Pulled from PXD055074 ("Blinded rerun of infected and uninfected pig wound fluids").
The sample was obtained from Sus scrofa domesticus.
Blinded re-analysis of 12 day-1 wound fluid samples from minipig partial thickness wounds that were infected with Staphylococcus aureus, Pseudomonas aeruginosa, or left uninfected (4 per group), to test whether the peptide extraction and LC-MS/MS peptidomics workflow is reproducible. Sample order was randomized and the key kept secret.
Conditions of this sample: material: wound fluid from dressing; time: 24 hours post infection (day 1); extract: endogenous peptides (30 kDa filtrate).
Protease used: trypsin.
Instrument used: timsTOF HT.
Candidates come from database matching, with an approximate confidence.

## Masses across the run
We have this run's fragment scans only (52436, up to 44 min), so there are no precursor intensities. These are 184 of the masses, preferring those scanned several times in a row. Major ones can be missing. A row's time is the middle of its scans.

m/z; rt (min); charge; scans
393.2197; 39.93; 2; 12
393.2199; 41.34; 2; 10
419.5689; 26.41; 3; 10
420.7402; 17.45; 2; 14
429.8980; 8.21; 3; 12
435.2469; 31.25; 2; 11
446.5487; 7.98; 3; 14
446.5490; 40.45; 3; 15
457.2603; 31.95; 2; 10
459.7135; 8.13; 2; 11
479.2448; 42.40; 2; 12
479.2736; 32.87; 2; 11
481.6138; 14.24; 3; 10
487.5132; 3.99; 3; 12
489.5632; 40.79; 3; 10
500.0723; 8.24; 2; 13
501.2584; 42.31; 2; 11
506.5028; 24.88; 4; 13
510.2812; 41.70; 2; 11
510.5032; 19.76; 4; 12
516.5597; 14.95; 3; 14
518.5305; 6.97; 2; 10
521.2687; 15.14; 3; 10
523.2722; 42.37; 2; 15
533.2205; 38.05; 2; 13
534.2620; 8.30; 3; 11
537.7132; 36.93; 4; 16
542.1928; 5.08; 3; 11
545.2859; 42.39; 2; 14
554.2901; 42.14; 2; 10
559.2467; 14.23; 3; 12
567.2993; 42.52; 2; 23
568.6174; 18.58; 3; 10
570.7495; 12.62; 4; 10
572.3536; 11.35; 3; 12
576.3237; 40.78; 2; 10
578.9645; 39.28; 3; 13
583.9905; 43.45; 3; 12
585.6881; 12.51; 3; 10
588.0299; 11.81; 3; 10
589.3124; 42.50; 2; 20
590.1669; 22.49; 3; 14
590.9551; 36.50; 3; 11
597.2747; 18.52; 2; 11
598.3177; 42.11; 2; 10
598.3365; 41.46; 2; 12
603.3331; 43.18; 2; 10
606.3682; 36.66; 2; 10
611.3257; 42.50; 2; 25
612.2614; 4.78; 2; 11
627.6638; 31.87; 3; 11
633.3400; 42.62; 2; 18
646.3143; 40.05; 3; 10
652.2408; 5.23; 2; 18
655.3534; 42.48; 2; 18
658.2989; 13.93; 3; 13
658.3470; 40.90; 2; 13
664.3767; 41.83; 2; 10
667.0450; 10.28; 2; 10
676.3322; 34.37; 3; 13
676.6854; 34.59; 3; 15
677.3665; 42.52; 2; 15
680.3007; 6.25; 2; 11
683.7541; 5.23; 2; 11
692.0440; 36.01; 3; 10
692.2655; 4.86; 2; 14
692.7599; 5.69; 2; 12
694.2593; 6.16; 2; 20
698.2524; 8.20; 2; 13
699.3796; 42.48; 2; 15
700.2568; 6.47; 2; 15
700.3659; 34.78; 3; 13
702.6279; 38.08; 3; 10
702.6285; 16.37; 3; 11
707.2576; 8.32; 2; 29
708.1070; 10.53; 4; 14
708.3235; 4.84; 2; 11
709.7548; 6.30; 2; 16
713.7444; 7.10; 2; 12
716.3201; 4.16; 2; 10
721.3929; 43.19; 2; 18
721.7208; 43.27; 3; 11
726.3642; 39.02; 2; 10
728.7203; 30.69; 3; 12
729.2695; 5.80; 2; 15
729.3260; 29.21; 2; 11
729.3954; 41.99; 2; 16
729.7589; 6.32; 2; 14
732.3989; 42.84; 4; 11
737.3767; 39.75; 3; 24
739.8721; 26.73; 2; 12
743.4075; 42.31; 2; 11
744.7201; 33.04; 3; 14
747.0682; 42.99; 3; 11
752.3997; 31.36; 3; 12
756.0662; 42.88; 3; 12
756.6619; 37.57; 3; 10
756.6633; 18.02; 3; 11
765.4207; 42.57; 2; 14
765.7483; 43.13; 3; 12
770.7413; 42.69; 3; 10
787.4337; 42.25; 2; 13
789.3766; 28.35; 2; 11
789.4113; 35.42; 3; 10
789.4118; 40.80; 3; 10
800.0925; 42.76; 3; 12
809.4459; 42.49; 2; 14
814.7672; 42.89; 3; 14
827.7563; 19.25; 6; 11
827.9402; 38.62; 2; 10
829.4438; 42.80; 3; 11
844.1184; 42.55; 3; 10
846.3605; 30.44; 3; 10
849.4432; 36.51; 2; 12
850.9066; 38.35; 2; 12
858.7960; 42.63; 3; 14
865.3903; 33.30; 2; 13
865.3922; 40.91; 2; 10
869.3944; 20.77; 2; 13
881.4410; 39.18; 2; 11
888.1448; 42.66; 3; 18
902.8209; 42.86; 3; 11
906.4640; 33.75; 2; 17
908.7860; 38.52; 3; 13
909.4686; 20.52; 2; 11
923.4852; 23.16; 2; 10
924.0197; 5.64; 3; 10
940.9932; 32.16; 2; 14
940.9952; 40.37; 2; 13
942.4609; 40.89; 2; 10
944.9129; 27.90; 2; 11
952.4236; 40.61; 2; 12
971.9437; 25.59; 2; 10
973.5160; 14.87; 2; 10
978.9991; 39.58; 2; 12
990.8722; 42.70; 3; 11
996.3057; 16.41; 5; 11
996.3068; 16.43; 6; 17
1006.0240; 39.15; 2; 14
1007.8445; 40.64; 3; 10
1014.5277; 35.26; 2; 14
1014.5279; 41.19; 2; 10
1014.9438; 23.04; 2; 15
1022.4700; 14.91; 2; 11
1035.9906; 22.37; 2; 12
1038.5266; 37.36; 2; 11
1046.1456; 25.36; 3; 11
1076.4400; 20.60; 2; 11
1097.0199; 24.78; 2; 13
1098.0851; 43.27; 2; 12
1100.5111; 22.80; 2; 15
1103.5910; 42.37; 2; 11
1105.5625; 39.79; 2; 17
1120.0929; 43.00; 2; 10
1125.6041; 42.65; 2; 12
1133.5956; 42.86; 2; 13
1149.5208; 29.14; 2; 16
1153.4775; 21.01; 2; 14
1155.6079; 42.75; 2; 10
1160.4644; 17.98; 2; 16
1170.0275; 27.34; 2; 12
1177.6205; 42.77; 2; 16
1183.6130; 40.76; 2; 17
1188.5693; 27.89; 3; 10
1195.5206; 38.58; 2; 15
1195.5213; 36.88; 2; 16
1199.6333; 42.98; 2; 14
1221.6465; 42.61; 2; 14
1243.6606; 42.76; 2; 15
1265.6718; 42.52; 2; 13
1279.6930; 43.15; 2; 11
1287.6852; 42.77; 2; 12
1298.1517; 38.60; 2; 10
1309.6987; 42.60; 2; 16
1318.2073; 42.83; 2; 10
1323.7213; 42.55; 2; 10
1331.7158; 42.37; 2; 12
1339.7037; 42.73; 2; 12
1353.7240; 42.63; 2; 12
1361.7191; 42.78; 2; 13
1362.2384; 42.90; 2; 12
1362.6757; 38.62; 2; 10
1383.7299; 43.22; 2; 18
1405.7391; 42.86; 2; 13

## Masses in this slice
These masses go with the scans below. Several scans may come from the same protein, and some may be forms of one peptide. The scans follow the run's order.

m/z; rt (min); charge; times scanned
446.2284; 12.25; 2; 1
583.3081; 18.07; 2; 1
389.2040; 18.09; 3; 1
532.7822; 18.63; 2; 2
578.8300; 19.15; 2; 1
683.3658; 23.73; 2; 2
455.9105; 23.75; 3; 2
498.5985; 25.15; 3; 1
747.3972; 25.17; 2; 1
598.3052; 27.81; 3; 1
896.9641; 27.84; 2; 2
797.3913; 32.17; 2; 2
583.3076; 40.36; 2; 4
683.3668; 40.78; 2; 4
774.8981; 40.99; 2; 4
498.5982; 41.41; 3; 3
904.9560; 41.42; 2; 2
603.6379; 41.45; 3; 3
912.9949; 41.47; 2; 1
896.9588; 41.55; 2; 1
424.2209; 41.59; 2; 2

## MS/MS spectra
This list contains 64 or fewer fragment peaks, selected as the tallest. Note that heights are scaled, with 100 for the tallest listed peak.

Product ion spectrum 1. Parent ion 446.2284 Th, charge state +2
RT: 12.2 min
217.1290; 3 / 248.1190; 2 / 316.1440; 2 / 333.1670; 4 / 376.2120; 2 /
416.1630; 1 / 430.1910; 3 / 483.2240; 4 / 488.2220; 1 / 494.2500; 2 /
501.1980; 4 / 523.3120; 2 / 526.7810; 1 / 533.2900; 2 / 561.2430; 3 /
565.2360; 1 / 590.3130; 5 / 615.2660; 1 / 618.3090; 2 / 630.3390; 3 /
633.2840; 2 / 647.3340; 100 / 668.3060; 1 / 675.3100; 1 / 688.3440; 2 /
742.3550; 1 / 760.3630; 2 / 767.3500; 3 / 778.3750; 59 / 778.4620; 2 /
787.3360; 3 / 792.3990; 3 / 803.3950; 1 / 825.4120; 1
Ion assignments: 533.2900 -> y5, 590.3130 -> y6 +G, 647.3340 -> y7 +G, 778.3750 -> y8 +M, 316.1440 -> y3-NH3, 760.3630 -> y8-H2O
Interpretation: IMGGSLDAK
Confidence: near certain
Other candidates: none found
From: Haptoglobin (HP, Q8SPS7)

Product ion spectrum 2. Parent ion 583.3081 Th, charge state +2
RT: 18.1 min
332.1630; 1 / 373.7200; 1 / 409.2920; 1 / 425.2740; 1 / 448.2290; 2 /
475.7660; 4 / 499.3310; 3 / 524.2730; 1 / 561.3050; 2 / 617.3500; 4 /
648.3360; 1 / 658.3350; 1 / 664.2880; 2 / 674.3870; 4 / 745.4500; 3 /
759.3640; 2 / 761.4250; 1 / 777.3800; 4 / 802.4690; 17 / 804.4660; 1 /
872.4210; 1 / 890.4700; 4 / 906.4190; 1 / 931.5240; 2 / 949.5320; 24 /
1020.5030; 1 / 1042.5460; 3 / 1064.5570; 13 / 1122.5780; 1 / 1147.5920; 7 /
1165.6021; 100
Ion assignments: 617.3500 -> y5, 745.4500 -> y6 +K, 802.4690 -> y7 +G, 949.5320 -> y8 +F, 1064.5570 -> y9 +D, 664.2880 -> b6, 777.3800 -> b7 +L, 890.4700 -> b8 +I, 931.5240 -> y8-H2O, 524.2730 -> y9-NH3(2+), 759.3640 -> b7-H2O
Interpretation: TDFGKDLIEK
Confidence: near certain
Other candidates: none found
From: Apolipoprotein A-II (APOA2, A0A4X1VK69)

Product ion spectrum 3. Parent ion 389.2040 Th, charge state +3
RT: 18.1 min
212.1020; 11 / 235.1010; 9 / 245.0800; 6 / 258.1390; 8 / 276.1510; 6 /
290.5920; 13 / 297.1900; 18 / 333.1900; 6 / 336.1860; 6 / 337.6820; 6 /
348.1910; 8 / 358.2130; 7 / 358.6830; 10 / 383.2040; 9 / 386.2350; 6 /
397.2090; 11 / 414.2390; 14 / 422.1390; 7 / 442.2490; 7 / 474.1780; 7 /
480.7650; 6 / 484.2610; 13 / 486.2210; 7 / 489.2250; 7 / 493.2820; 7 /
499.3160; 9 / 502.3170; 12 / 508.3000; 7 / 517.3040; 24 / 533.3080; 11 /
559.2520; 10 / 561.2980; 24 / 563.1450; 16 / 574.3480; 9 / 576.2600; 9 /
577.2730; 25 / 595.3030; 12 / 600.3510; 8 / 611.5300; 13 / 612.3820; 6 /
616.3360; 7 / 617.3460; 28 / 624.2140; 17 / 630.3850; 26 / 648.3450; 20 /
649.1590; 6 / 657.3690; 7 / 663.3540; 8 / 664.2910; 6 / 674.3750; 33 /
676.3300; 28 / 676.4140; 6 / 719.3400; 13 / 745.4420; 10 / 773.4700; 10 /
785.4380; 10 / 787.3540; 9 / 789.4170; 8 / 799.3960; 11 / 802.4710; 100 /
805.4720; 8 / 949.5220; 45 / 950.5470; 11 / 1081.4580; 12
The same neutral mass as scan 2, in a different charge state and at about the same time. Shared peaks include scan 2's b6, y5, y6, y7 and y8.
Ion assignments: 276.1510 -> y2 +EK, 502.3170 -> y4 +LI, 617.3460 -> y5 +D, 745.4420 -> y6 +K, 802.4710 -> y7 +G, 949.5220 -> y8 +F, 664.2910 -> b6, 258.1390 -> y2-H2O, 785.4380 -> y7-NH3, 383.2040 -> precursor-H2O(3+), 333.1900 -> internal FGK
Interpretation: TDFGKDLIEK
Confidence: near certain
Other candidates: none found
From: Apolipoprotein A-II (APOA2, A0A4X1VK69)

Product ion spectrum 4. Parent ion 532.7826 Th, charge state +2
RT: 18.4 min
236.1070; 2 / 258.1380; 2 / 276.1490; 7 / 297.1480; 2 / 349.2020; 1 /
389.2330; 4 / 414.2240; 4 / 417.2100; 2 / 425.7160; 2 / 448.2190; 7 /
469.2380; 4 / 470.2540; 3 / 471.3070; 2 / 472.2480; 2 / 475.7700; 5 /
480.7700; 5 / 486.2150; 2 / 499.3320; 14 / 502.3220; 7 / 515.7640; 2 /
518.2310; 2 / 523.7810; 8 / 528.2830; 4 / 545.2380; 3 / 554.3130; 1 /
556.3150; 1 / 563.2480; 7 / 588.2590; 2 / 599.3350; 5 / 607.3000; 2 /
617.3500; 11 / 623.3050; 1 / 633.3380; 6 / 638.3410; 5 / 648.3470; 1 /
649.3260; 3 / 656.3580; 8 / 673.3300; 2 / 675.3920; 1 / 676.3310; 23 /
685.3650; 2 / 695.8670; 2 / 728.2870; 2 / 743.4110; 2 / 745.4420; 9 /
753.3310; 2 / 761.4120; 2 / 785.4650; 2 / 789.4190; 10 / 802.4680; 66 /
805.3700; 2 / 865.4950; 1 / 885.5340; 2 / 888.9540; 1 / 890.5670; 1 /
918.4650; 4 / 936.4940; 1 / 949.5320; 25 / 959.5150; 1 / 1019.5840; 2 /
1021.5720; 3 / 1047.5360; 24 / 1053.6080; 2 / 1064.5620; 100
Against scan 3, this peptide measures about 101.04 Da lighter. The peaks in common include that scan's y4, y5, y6, y7 and y8. Moved by the same mass: scan 3's b6 to 563.2480 (b5 here).
Ion assignments: 389.2330 -> y3 +IEK, 502.3220 -> y4 +L, 617.3500 -> y5 +D, 745.4420 -> y6 +K, 802.4680 -> y7 +G, 949.5320 -> y8 +F, 448.2190 -> b4, 563.2480 -> b5 +D, 676.3310 -> b6 +L, 789.4190 -> b7 +I, 918.4650 -> b8 +E, 599.3350 -> y5-H2O, 545.2380 -> b5-H2O, 523.7810 -> precursor-H2O(2+), 1064.5620 -> precursor
Interpretation: DFGKDLIEK
Confidence: near certain
Other candidates: none found
From: Apolipoprotein A-II (APOA2, A0A4X1VK69)

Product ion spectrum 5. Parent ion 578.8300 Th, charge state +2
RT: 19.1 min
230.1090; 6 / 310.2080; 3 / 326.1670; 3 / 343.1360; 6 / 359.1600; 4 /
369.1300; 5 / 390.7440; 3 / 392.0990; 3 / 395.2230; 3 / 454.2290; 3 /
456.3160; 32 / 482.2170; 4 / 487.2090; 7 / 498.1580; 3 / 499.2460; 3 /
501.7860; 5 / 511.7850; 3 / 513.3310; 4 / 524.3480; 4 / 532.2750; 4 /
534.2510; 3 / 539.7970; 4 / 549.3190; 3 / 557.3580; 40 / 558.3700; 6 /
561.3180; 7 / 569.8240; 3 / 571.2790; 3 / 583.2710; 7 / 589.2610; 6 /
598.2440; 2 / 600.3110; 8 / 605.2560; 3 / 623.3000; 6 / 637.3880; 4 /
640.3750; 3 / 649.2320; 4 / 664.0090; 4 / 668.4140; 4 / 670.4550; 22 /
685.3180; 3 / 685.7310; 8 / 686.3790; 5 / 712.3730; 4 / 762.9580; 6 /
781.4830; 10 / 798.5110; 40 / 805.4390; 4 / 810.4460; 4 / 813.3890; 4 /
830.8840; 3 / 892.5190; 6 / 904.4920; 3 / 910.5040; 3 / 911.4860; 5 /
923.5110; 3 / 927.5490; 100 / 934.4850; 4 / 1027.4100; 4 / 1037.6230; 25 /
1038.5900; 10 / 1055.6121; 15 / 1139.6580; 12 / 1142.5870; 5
Ion assignments: 456.3160 -> y4, 557.3580 -> y5 +T, 670.4550 -> y6 +L, 798.5110 -> y7 +Q, 927.5490 -> y8 +E, 1055.6121 -> y9 +Q, 230.1090 -> b2 +TQ, 359.1600 -> b3 +E, 487.2090 -> b4 +Q, 911.4860 -> b8, 781.4830 -> y7-NH3, 1038.5900 -> y9-NH3, 583.2710 -> b5-NH3, 569.8240 -> precursor-H2O(2+)
Interpretation: TQEQLTPLVK
Confidence: near certain
Other candidates: none found
From: Apolipoprotein A-II (APOA2, A0A4X1VK69)

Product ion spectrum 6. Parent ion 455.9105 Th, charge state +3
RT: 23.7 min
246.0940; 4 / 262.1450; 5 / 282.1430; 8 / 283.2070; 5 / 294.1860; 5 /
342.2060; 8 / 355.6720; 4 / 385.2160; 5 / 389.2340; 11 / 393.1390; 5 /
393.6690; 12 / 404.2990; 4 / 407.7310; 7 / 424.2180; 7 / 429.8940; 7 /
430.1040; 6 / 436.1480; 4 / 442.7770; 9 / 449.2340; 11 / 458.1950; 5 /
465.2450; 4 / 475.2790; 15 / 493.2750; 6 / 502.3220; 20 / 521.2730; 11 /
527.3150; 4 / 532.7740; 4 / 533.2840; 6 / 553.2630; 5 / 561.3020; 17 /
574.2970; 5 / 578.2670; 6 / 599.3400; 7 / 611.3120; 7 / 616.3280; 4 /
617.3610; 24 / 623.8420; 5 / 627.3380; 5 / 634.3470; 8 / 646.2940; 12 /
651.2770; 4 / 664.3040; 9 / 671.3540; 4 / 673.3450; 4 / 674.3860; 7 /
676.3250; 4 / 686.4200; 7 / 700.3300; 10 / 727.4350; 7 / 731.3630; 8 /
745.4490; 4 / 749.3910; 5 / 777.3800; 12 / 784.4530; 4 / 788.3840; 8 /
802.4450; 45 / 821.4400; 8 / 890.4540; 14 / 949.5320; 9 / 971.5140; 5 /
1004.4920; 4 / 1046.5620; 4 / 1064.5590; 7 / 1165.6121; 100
Against scan 2, the neutral mass is about 200.11 Da heavier. Shared peaks include scan 2's y5, y6, y8 and y9.
Ion assignments: 389.2340 -> y3 +IEK, 502.3220 -> y4 +L, 617.3610 -> y5 +D, 745.4490 -> y6 +K, 949.5320 -> y8 +FG, 475.2790 -> y8(2+), 1064.5590 -> y9 +D, 1165.6121 -> y10 +T, 749.3910 -> b7, 599.3400 -> y5-H2O, 727.4350 -> y6-H2O, 784.4530 -> y7-H2O, 1046.5620 -> y9-H2O, 574.2970 -> y10-H2O(2+), 623.8420 -> y11-H2O(2+), 731.3630 -> b7-H2O, 342.2060 -> internal DLI
Interpretation: TVTDFGKDLIEK
Confidence: near certain
Other candidates: none found
From: Apolipoprotein A-II (APOA2, A0A4X1VK69)

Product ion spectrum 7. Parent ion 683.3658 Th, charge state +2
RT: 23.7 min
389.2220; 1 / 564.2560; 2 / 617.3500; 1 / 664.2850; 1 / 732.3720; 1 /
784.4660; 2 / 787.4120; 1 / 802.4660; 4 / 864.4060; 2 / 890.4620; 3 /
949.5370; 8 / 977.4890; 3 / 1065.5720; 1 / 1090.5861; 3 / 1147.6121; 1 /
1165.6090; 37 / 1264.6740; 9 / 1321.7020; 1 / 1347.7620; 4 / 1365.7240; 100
The same neutral mass as scan 6, in a different charge state and at about the same time. Recurring here: that scan's y5, y8 and y10.
Ion assignments: 617.3500 -> y5, 802.4660 -> y7 +GK, 949.5370 -> y8 +F, 1165.6090 -> y10 +TD, 1264.6740 -> y11 +V, 564.2560 -> b5, 864.4060 -> b8 +GKD, 977.4890 -> b9 +L, 1090.5861 -> b10 +I, 784.4660 -> y7-H2O, 1147.6121 -> y10-H2O, 1365.7240 -> precursor
Interpretation: TVTDFGKDLIEK
Confidence: near certain
Other candidates: none found
From: Apolipoprotein A-II (APOA2, A0A4X1VK69)

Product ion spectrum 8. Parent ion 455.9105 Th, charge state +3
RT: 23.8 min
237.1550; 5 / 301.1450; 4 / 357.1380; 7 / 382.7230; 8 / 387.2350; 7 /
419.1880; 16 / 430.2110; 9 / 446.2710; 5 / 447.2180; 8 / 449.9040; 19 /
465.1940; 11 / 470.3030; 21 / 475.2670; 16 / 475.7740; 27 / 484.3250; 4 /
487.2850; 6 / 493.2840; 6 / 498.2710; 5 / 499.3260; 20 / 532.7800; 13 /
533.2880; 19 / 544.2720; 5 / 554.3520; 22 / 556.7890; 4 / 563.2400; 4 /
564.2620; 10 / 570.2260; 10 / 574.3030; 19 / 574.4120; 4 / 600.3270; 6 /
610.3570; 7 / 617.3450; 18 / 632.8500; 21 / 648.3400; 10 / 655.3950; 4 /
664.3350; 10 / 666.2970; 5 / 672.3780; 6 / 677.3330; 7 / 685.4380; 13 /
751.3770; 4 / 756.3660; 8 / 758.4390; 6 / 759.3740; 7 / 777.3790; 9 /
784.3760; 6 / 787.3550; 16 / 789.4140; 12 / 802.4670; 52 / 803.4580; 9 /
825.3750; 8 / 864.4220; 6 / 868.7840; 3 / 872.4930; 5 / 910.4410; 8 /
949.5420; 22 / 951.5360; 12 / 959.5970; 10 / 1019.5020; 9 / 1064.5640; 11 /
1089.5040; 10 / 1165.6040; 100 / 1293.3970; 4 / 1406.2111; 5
Same precursor as scan 6 and at about the same time. Recurring here: that scan's y8, y8(2+), y9 and y10.
Ion assignments: 617.3450 -> y5, 802.4670 -> y7 +GK, 949.5420 -> y8 +F, 475.2670 -> y8(2+), 1064.5640 -> y9 +D, 532.7800 -> y9(2+), 1165.6040 -> y10 +T, 632.8500 -> y11(2+) +V, 564.2620 -> b5, 864.4220 -> b8 +GKD, 600.3270 -> y5-NH3, 574.3030 -> y10-H2O(2+), 449.9040 -> precursor-H2O(3+)
Interpretation: TVTDFGKDLIEK
Confidence: near certain
Other candidates: none found
From: Apolipoprotein A-II (APOA2, A0A4X1VK69)

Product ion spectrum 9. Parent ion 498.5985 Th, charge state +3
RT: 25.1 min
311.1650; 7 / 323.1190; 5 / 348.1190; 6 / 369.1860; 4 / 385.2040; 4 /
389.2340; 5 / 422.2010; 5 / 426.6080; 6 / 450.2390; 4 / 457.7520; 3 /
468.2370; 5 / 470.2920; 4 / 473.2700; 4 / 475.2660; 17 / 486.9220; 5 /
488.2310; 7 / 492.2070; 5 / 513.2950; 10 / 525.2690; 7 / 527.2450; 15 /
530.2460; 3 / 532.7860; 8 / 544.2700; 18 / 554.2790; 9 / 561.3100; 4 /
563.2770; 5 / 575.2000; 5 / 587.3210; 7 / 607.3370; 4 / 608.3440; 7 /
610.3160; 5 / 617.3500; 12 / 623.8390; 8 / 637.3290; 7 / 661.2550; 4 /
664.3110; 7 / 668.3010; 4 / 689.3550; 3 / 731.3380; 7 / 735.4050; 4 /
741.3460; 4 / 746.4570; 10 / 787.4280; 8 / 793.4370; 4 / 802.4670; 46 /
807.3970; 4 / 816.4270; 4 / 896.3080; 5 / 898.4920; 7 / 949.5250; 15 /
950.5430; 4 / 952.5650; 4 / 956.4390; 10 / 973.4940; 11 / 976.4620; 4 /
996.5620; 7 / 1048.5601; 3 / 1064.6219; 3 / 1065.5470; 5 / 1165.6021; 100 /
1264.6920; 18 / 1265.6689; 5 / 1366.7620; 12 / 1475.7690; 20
Against scan 7, this peptide measures about 128.06 Da heavier. The peaks in common include scan 7's y5, y7, y8, y10 and y11.
Ion assignments: 389.2340 -> y3 +IEK, 617.3500 -> y5 +DL, 802.4670 -> y7 +GK, 949.5250 -> y8 +F, 475.2660 -> y8(2+), 532.7860 -> y9(2+) +D, 1165.6021 -> y10 +T, 1264.6920 -> y11 +V, 623.8390 -> y11-H2O(2+), 527.2450 -> b5-H2O, 731.3380 -> b7-H2O, 488.2310 -> b9-NH3(2+), 544.2700 -> b10-H2O(2+), 470.2920 -> internal KDLI
Interpretation: QTVTDFGKDLIEK
Confidence: near certain
Other candidates: none found
From: Apolipoprotein A-II (APOA2, A0A4X1VK69)

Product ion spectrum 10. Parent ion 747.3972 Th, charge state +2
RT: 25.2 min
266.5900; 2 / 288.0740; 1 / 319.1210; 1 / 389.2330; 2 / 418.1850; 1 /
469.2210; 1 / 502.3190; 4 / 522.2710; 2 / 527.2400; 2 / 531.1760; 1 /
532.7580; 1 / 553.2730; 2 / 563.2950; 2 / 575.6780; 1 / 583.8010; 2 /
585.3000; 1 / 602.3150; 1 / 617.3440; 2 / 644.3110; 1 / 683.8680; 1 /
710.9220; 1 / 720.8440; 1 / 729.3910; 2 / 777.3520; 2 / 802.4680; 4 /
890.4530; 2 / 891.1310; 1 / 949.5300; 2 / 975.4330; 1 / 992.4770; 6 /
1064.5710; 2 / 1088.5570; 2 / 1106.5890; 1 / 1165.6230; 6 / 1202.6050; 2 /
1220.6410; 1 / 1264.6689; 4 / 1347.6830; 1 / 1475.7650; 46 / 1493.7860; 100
The same neutral mass as scan 9, at another charge and at about the same time. Shared peaks include that scan's y3, y5, y7, y8, y10 and y11.
Ion assignments: 389.2330 -> y3 +IEK, 502.3190 -> y4 +L, 617.3440 -> y5 +D, 802.4680 -> y7 +GK, 949.5300 -> y8 +F, 1064.5710 -> y9 +D, 1165.6230 -> y10 +T, 1264.6689 -> y11 +V, 992.4770 -> b9, 553.2730 -> b10(2+) +L, 1347.6830 -> b12 +IE, 527.2400 -> b5-H2O, 975.4330 -> b9-NH3, 1493.7860 -> precursor
Interpretation: QTVTDFGKDLIEK
Confidence: near certain
Other candidates: none found
From: Apolipoprotein A-II (APOA2, A0A4X1VK69)

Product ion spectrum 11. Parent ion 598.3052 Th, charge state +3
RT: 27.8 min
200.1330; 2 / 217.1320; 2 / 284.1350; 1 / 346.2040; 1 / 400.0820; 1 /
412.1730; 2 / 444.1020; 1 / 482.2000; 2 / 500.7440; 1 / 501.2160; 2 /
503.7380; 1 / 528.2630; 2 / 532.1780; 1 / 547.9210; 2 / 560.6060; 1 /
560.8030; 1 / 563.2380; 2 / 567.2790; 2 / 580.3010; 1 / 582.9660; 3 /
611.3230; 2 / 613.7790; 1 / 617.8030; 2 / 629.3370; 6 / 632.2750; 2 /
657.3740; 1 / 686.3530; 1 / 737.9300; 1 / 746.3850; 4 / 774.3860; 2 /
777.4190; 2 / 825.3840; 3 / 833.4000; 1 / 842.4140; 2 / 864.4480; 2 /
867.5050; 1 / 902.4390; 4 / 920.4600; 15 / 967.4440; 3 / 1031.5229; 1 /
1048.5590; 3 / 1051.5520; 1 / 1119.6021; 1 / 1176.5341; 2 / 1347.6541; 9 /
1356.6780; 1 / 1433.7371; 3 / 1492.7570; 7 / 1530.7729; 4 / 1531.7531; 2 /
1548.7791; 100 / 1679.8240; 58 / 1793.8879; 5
Ion assignments: 346.2040 -> y3 +QAK, 629.3370 -> y5 +PW, 920.4600 -> y8 +GSF, 1048.5590 -> y9 +K, 1119.6021 -> y10 +A, 617.8030 -> y11(2+) +D, 746.3850 -> y14(2+) +GSL, 1548.7791 -> y15 +G, 1679.8240 -> y16 +M, 902.4390 -> y8-H2O, 1031.5229 -> y9-NH3, 1530.7729 -> y15-H2O, 1531.7531 -> y15-NH3, 500.7440 -> b11-NH3(2+)
Interpretation: IMGGSLDAKGSFPWQAK
Confidence: near certain
Other candidates: none found
From: Haptoglobin (HP, Q8SPS7)

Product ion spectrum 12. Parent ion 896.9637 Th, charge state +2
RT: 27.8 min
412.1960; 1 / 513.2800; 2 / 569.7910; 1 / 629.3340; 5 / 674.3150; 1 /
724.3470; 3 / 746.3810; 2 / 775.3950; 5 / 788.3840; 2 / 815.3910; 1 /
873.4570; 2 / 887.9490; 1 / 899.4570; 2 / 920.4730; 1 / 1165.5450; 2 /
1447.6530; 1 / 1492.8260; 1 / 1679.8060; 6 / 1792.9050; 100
The same neutral mass as scan 11, in a different charge state and at about the same time. The peaks in common include that scan's y5, y8, y14(2+) and y16.
Ion assignments: 629.3340 -> y5, 920.4730 -> y8 +GSF, 746.3810 -> y14(2+), 1679.8060 -> y16 +MG, 674.3150 -> b7, 873.4570 -> b9 +AK, 724.3470 -> b14(2+), 788.3840 -> b15(2+) +Q, 815.3910 -> b16-NH3(2+), 887.9490 -> precursor-H2O(2+), 1792.9050 -> precursor
Interpretation: IMGGSLDAKGSFPWQAK
Confidence: very likely
Other candidates: none found
From: Haptoglobin (HP, Q8SPS7)

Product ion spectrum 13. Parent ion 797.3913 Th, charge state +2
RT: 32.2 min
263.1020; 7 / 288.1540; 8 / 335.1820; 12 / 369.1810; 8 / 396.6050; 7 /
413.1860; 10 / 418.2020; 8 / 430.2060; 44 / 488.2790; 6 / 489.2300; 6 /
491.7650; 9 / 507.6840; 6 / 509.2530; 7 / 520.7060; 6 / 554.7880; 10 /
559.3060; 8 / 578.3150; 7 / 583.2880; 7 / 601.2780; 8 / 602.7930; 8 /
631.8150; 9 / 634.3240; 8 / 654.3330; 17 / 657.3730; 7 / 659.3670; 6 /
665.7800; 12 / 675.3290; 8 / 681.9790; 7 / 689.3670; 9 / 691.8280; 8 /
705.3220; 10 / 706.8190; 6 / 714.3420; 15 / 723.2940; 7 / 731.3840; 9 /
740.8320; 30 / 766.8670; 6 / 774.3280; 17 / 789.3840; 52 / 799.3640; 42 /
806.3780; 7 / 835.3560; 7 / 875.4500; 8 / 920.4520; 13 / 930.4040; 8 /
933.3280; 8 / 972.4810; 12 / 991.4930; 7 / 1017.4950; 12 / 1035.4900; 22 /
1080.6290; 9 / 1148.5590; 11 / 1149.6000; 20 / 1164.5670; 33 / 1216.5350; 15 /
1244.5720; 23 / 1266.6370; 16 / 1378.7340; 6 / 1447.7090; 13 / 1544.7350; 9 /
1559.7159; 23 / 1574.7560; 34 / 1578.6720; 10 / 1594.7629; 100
Ion assignments: 430.2060 -> y3 +PWQ, 920.4520 -> y8, 1035.4900 -> y9 +D, 1148.5590 -> y10 +L, 675.3290 -> y13(2+) +GGS, 1017.4950 -> b11, 509.2530 -> b11(2+), 1164.5670 -> b12 +F, 1447.7090 -> b14 +PW, 413.1860 -> y3-NH3
Interpretation: IMGGSLDAKGSFPWQ
Confidence: near certain
Other candidates: none found
From: Haptoglobin (HP, Q8SPS7)

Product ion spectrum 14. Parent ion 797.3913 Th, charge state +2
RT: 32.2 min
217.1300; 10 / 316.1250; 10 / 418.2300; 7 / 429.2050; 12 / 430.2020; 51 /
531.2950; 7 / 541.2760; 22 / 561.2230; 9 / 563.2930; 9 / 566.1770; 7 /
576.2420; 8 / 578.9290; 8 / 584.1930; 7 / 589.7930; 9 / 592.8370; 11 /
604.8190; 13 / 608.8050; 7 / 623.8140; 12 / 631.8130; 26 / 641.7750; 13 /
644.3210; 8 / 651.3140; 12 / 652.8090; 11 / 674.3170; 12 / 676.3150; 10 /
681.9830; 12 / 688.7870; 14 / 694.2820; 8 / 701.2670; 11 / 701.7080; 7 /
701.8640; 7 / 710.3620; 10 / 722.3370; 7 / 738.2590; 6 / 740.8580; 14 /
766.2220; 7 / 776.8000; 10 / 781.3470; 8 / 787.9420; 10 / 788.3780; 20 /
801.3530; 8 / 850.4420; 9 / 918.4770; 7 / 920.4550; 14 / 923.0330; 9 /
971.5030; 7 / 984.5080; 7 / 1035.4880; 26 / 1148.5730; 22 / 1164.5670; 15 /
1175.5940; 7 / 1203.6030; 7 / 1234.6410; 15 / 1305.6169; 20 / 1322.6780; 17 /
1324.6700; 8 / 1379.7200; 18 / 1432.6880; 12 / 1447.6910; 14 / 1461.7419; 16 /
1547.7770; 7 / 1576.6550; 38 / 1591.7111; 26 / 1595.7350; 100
The same precursor as scan 13 and at about the same time. The peaks in common include scan 13's b12, b14, y3, y8, y9 and y10.
Ion assignments: 430.2020 -> y3 +PWQ, 920.4550 -> y8, 1035.4880 -> y9 +D, 1148.5730 -> y10 +L, 740.8580 -> y14(2+), 674.3170 -> b7, 1164.5670 -> b12, 1447.6910 -> b14 +PW, 316.1250 -> y2-NH3, 541.2760 -> b6-H2O, 788.3780 -> precursor-H2O(2+)
Interpretation: IMGGSLDAKGSFPWQ
Confidence: very likely
Other candidates: none found
From: Haptoglobin (HP, Q8SPS7)

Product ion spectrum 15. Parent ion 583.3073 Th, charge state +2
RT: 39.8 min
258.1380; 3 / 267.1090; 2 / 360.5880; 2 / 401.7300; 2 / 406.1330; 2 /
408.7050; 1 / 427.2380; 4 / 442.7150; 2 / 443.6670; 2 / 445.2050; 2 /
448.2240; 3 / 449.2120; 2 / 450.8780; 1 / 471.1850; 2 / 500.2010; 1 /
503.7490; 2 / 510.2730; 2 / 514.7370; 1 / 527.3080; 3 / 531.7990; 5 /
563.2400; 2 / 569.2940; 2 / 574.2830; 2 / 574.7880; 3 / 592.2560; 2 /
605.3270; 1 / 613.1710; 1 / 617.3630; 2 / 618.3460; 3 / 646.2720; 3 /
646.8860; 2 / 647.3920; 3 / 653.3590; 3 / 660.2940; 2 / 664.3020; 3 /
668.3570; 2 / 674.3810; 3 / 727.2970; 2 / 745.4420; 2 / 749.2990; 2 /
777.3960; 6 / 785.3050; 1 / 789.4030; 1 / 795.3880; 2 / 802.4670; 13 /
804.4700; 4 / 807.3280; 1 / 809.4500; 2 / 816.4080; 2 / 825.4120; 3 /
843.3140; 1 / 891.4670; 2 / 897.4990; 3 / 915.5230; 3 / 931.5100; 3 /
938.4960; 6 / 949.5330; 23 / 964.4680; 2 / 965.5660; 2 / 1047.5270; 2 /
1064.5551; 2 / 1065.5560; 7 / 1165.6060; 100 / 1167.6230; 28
Same precursor as scan 2, but 22 min later. Shared peaks include that scan's b6, y6, y7, y8 and y9.
Ion assignments: 745.4420 -> y6, 802.4670 -> y7 +G, 401.7300 -> y7(2+), 949.5330 -> y8 +F, 1064.5551 -> y9 +D, 664.3020 -> b6, 931.5100 -> y8-H2O, 1047.5270 -> y9-NH3, 646.2720 -> b6-H2O, 574.7880 -> precursor-NH3(2+), 1165.6060 -> precursor
Interpretation: TDFGKDLIEK
Confidence: near certain
Other candidates: none found
From: Apolipoprotein A-II (APOA2, A0A4X1VK69)

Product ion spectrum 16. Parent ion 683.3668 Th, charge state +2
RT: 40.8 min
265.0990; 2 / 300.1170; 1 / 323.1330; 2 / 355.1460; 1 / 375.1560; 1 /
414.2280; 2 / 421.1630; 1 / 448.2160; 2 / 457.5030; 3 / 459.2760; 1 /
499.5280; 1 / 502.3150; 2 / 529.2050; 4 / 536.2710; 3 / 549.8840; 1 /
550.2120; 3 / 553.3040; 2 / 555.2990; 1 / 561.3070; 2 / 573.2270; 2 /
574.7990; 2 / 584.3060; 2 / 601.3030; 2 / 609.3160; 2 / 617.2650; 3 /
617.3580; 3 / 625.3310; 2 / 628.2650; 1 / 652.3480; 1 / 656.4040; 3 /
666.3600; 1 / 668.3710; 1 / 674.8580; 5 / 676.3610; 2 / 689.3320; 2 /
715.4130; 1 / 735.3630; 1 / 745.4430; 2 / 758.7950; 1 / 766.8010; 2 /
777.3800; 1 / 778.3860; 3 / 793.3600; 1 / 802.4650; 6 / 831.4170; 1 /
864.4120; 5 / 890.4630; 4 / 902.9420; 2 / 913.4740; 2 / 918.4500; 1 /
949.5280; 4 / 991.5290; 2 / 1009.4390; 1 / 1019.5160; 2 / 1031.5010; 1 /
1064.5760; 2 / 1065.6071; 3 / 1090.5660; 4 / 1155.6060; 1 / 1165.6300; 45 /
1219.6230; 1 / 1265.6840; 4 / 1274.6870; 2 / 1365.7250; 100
The same precursor as scan 7, but 17 min later. The peaks in common include that scan's b8, b10, y5, y7, y8 and y10.
Ion assignments: 502.3150 -> y4, 617.3580 -> y5 +D, 745.4430 -> y6 +K, 802.4650 -> y7 +G, 949.5280 -> y8 +F, 1064.5760 -> y9 +D, 1165.6300 -> y10 +T, 864.4120 -> b8, 1090.5660 -> b10 +LI, 1219.6230 -> b11 +E, 574.7990 -> y10-NH3(2+), 601.3030 -> b11-H2O(2+), 674.8580 -> precursor-NH3(2+), 1365.7250 -> precursor, 448.2160 -> internal DFGK
Interpretation: TVTDFGKDLIEK
Confidence: near certain
Other candidates: none found
From: Apolipoprotein A-II (APOA2, A0A4X1VK69)

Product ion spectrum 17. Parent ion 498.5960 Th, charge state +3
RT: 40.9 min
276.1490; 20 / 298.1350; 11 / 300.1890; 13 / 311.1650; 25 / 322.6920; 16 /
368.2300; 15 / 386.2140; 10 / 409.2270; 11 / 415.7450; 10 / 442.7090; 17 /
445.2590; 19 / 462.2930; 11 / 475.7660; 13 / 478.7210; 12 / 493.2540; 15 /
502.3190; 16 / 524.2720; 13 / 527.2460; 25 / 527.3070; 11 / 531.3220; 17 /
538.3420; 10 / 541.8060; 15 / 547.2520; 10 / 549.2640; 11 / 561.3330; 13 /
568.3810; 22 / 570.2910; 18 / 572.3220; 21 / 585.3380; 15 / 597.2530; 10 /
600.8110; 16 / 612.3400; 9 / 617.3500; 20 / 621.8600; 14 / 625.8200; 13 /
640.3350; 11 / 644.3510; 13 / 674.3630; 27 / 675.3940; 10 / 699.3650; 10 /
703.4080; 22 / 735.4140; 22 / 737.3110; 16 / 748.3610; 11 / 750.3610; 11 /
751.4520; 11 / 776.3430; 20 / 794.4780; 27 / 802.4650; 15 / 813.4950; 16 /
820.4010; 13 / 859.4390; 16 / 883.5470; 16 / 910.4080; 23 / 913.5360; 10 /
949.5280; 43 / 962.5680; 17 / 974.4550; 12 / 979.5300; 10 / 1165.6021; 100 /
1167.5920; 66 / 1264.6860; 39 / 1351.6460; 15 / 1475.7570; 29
The same precursor as scan 9, but 16 min later. Shared peaks include that scan's y5, y7, y8, y10 and y11.
Ion assignments: 502.3190 -> y4, 617.3500 -> y5 +D, 802.4650 -> y7 +GK, 949.5280 -> y8 +F, 1165.6021 -> y10 +TD, 1264.6860 -> y11 +V, 524.2720 -> y9-NH3(2+), 674.3630 -> y12-H2O(2+), 527.2460 -> b5-H2O, 859.4390 -> b8-H2O, 974.4550 -> b9-H2O, 600.8110 -> b11-H2O(2+)
Interpretation: QTVTDFGKDLIEK
Confidence: near certain
Other candidates: none found
From: Apolipoprotein A-II (APOA2, A0A4X1VK69)

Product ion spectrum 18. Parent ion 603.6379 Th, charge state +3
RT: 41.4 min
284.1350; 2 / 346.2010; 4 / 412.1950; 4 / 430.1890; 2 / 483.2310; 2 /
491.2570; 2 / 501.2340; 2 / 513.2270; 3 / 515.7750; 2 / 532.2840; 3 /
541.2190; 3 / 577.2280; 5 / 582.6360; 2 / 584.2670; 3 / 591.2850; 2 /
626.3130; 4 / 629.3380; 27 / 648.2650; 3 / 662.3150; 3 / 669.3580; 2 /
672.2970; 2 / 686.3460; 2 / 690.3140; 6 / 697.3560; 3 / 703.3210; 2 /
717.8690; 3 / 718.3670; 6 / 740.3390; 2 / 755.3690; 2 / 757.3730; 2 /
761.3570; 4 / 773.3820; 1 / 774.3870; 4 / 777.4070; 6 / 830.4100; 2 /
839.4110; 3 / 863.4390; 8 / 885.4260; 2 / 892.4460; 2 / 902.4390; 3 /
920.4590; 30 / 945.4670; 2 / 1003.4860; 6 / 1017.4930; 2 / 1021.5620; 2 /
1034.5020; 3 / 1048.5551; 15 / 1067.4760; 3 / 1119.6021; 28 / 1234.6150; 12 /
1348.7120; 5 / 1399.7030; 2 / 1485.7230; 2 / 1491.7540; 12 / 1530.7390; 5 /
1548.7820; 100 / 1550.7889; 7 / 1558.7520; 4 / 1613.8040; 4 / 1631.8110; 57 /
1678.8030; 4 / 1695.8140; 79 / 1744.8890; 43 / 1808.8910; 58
Compared with scan 12, the neutral mass is about 15.98 Da heavier. The peaks in common include scan 12's y5 and y8. Moved by the same mass: scan 12's y16 to 1695.8140.
Ion assignments: 532.2840 -> y4, 629.3380 -> y5 +P, 863.4390 -> y7 +SF, 920.4590 -> y8 +G, 1048.5551 -> y9 +K, 1119.6021 -> y10 +A, 1234.6150 -> y11 +D, 717.8690 -> y13(2+) +SL, 1491.7540 -> y14 +G, 1548.7820 -> y15 +G, 1695.8140 -> y16 +M[Oxidation], 690.3140 -> b7, 761.3570 -> b8 +A, 902.4390 -> y8-H2O, 515.7750 -> y9-H2O(2+), 1631.8110 -> y16-CH4SO, 1678.8030 -> y16-NH3, 839.4110 -> y16-H2O(2+), 626.3130 -> b7-CH4SO, 672.2970 -> b7-H2O, 1399.7030 -> b14-CH4SO, 662.3150 -> a7, 1808.8910 -> precursor, 412.1950 -> internal PWQ, 483.2310 -> internal PWQA
Interpretation: IM[Oxidation]GGSLDAKGSFPWQAK
Confidence: near certain
Other candidates: none found
From: Haptoglobin (HP, Q8SPS7)

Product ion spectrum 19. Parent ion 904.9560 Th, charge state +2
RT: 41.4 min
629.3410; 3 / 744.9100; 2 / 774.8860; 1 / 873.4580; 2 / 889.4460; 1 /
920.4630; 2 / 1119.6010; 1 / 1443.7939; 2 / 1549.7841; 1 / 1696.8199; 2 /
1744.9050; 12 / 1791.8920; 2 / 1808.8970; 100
The same neutral mass as scan 18, in a different charge state and at about the same time. Recurring here: that scan's y5, y8 and y10.
Ion assignments: 629.3410 -> y5, 920.4630 -> y8 +GSF, 1119.6010 -> y10 +AK, 889.4460 -> b9, 1808.8970 -> precursor
Interpretation: IM[Oxidation]GGSLDAKGSFPWQAK
Confidence: very likely
Other candidates: none found
From: Haptoglobin (HP, Q8SPS7)

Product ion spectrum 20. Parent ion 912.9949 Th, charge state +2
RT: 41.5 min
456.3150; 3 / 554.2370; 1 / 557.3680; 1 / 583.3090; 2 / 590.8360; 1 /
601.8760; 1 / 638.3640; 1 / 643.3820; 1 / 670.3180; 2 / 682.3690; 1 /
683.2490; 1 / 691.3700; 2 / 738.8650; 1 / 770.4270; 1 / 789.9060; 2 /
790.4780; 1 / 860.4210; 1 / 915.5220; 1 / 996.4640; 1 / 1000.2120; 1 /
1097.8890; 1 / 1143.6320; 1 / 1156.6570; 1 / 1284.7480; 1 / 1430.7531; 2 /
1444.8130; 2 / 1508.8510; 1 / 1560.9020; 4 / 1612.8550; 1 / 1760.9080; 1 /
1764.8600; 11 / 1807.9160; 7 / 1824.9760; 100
Ion assignments: 456.3150 -> y4, 557.3680 -> y5 +T, 1156.6570 -> y10, 1284.7480 -> y11 +K, 1824.9760 -> precursor
Interpretation: TYFEKTQEQLTPLVK
Confidence: very likely
Other candidates: none found
From: Apolipoprotein A-II (APOA2, A0A4X1VK69)

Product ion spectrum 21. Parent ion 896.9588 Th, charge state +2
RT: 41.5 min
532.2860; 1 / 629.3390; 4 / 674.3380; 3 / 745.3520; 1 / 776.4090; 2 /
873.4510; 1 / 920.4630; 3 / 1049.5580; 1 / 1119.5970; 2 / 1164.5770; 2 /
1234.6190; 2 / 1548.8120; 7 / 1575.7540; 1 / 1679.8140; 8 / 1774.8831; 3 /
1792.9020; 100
The same neutral mass as scan 11, in a different charge state, but 14 min later. Shared peaks include that scan's y5, y8, y10 and y16.
Ion assignments: 532.2860 -> y4, 629.3390 -> y5 +P, 776.4090 -> y6 +F, 920.4630 -> y8 +GS, 1119.5970 -> y10 +AK, 1234.6190 -> y11 +D, 1679.8140 -> y16, 745.3520 -> b8, 873.4510 -> b9 +K, 1164.5770 -> b12 +GSF, 1575.7540 -> b15 +PWQ, 1792.9020 -> precursor
Interpretation: IMGGSLDAKGSFPWQAK
Confidence: near certain
Other candidates: none found
From: Haptoglobin (HP, Q8SPS7)

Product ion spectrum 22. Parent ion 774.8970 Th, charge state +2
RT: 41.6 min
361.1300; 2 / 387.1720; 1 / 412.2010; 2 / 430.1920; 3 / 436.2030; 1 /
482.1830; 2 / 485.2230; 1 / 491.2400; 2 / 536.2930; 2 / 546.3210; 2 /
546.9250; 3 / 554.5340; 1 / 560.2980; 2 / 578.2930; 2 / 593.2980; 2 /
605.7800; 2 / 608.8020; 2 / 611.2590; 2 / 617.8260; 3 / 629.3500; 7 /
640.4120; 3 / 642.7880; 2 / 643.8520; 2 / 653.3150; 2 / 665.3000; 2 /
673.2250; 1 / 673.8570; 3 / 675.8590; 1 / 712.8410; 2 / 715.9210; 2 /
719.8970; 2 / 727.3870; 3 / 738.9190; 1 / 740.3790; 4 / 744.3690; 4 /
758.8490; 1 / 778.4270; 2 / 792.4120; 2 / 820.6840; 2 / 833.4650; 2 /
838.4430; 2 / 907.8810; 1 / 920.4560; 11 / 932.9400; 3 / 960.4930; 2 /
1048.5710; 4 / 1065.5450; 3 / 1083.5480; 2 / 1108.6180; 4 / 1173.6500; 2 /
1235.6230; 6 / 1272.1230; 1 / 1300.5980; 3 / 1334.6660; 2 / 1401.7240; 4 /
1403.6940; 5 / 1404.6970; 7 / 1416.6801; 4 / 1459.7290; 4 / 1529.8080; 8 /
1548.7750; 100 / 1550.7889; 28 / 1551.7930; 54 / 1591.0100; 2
Ion assignments: 629.3500 -> y5, 1048.5710 -> y9, 560.2980 -> y10(2+) +A, 617.8260 -> y11(2+) +D, 430.1920 -> b5, 920.4560 -> b10, 608.8020 -> y11-H2O(2+), 593.2980 -> b12-H2O(2+)
Interpretation: GGSLDAKGSFPWQAK
Confidence: long shot
Other candidates: none found
From: Haptoglobin (HP, Q8SPS7), if the peptide is right

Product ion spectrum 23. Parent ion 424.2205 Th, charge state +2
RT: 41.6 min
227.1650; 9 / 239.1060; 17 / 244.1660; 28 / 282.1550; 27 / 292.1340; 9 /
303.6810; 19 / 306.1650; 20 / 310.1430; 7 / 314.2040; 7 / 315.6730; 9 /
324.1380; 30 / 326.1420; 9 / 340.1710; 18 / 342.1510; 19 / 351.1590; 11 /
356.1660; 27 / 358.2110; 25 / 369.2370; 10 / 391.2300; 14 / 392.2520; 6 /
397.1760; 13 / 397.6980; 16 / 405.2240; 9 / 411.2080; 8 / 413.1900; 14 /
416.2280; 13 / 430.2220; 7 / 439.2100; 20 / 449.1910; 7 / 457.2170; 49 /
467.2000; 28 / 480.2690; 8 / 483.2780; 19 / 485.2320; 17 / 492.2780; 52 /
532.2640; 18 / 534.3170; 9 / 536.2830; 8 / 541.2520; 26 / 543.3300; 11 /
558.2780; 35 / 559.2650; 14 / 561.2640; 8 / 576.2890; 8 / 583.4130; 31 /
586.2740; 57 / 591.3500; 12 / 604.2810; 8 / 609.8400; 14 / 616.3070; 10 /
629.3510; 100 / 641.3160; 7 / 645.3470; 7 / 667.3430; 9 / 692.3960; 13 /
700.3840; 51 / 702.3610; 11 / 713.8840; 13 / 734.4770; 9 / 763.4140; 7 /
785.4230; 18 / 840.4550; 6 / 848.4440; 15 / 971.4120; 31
Ion assignments: 244.1660 -> y2 +PK, 391.2300 -> y3 +F, 492.2780 -> y4 +T, 629.3510 -> y5 +H, 700.3840 -> y6 +A, 356.1660 -> b3 +FAH, 457.2170 -> b4 +T, 604.2810 -> b5 +F, 306.1650 -> y5-H2O(2+), 439.2100 -> b4-H2O, 586.2740 -> b5-H2O, 576.2890 -> a5
Interpretation: FAHTFPK
Confidence: very likely
Other candidates: none found
From: Histidine-rich glycoprotein (A0A8D1ISJ5)

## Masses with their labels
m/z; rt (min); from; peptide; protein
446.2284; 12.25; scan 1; IMGGSLDAK; HP
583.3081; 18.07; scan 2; TDFGKDLIEK; APOA2
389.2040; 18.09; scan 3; TDFGKDLIEK; APOA2
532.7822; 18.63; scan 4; DFGKDLIEK; APOA2
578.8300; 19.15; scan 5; TQEQLTPLVK; APOA2
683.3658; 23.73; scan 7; TVTDFGKDLIEK; APOA2
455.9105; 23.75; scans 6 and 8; TVTDFGKDLIEK; APOA2
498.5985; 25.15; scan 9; QTVTDFGKDLIEK; APOA2
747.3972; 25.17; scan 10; QTVTDFGKDLIEK; APOA2
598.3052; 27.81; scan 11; IMGGSLDAKGSFPWQAK; HP
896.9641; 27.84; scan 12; IMGGSLDAKGSFPWQAK; HP
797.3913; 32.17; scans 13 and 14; IMGGSLDAKGSFPWQ; HP
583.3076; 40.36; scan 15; TDFGKDLIEK; APOA2
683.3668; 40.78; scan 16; TVTDFGKDLIEK; APOA2
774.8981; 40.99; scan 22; GGSLDAKGSFPWQAK (only a guess); HP, if the peptide is right
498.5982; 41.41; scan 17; QTVTDFGKDLIEK; APOA2
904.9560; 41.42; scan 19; IM[Oxidation]GGSLDAKGSFPWQAK; HP
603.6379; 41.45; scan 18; IM[Oxidation]GGSLDAKGSFPWQAK; HP
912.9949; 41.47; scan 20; TYFEKTQEQLTPLVK; APOA2
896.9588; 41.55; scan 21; IMGGSLDAKGSFPWQAK; HP
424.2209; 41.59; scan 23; FAHTFPK; Histidine-rich glycoprotein (A0A8D1ISJ5)

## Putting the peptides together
- Scans 1, 11, 12, 13, 14, 18, 19 and 21: 3 peptides of Haptoglobin (HP, Q8SPS7). These scans cover residues 103-119 of its 347 residues. Scan 22 may belong here too.
- Scans 2, 3, 4, 5, 6, 7, 8, 9, 10, 15, 16, 17 and 20: 6 peptides of Apolipoprotein A-II (APOA2, A0A4X1VK69). These scans cover residues 39-51 and 63-77 of its 100 residues.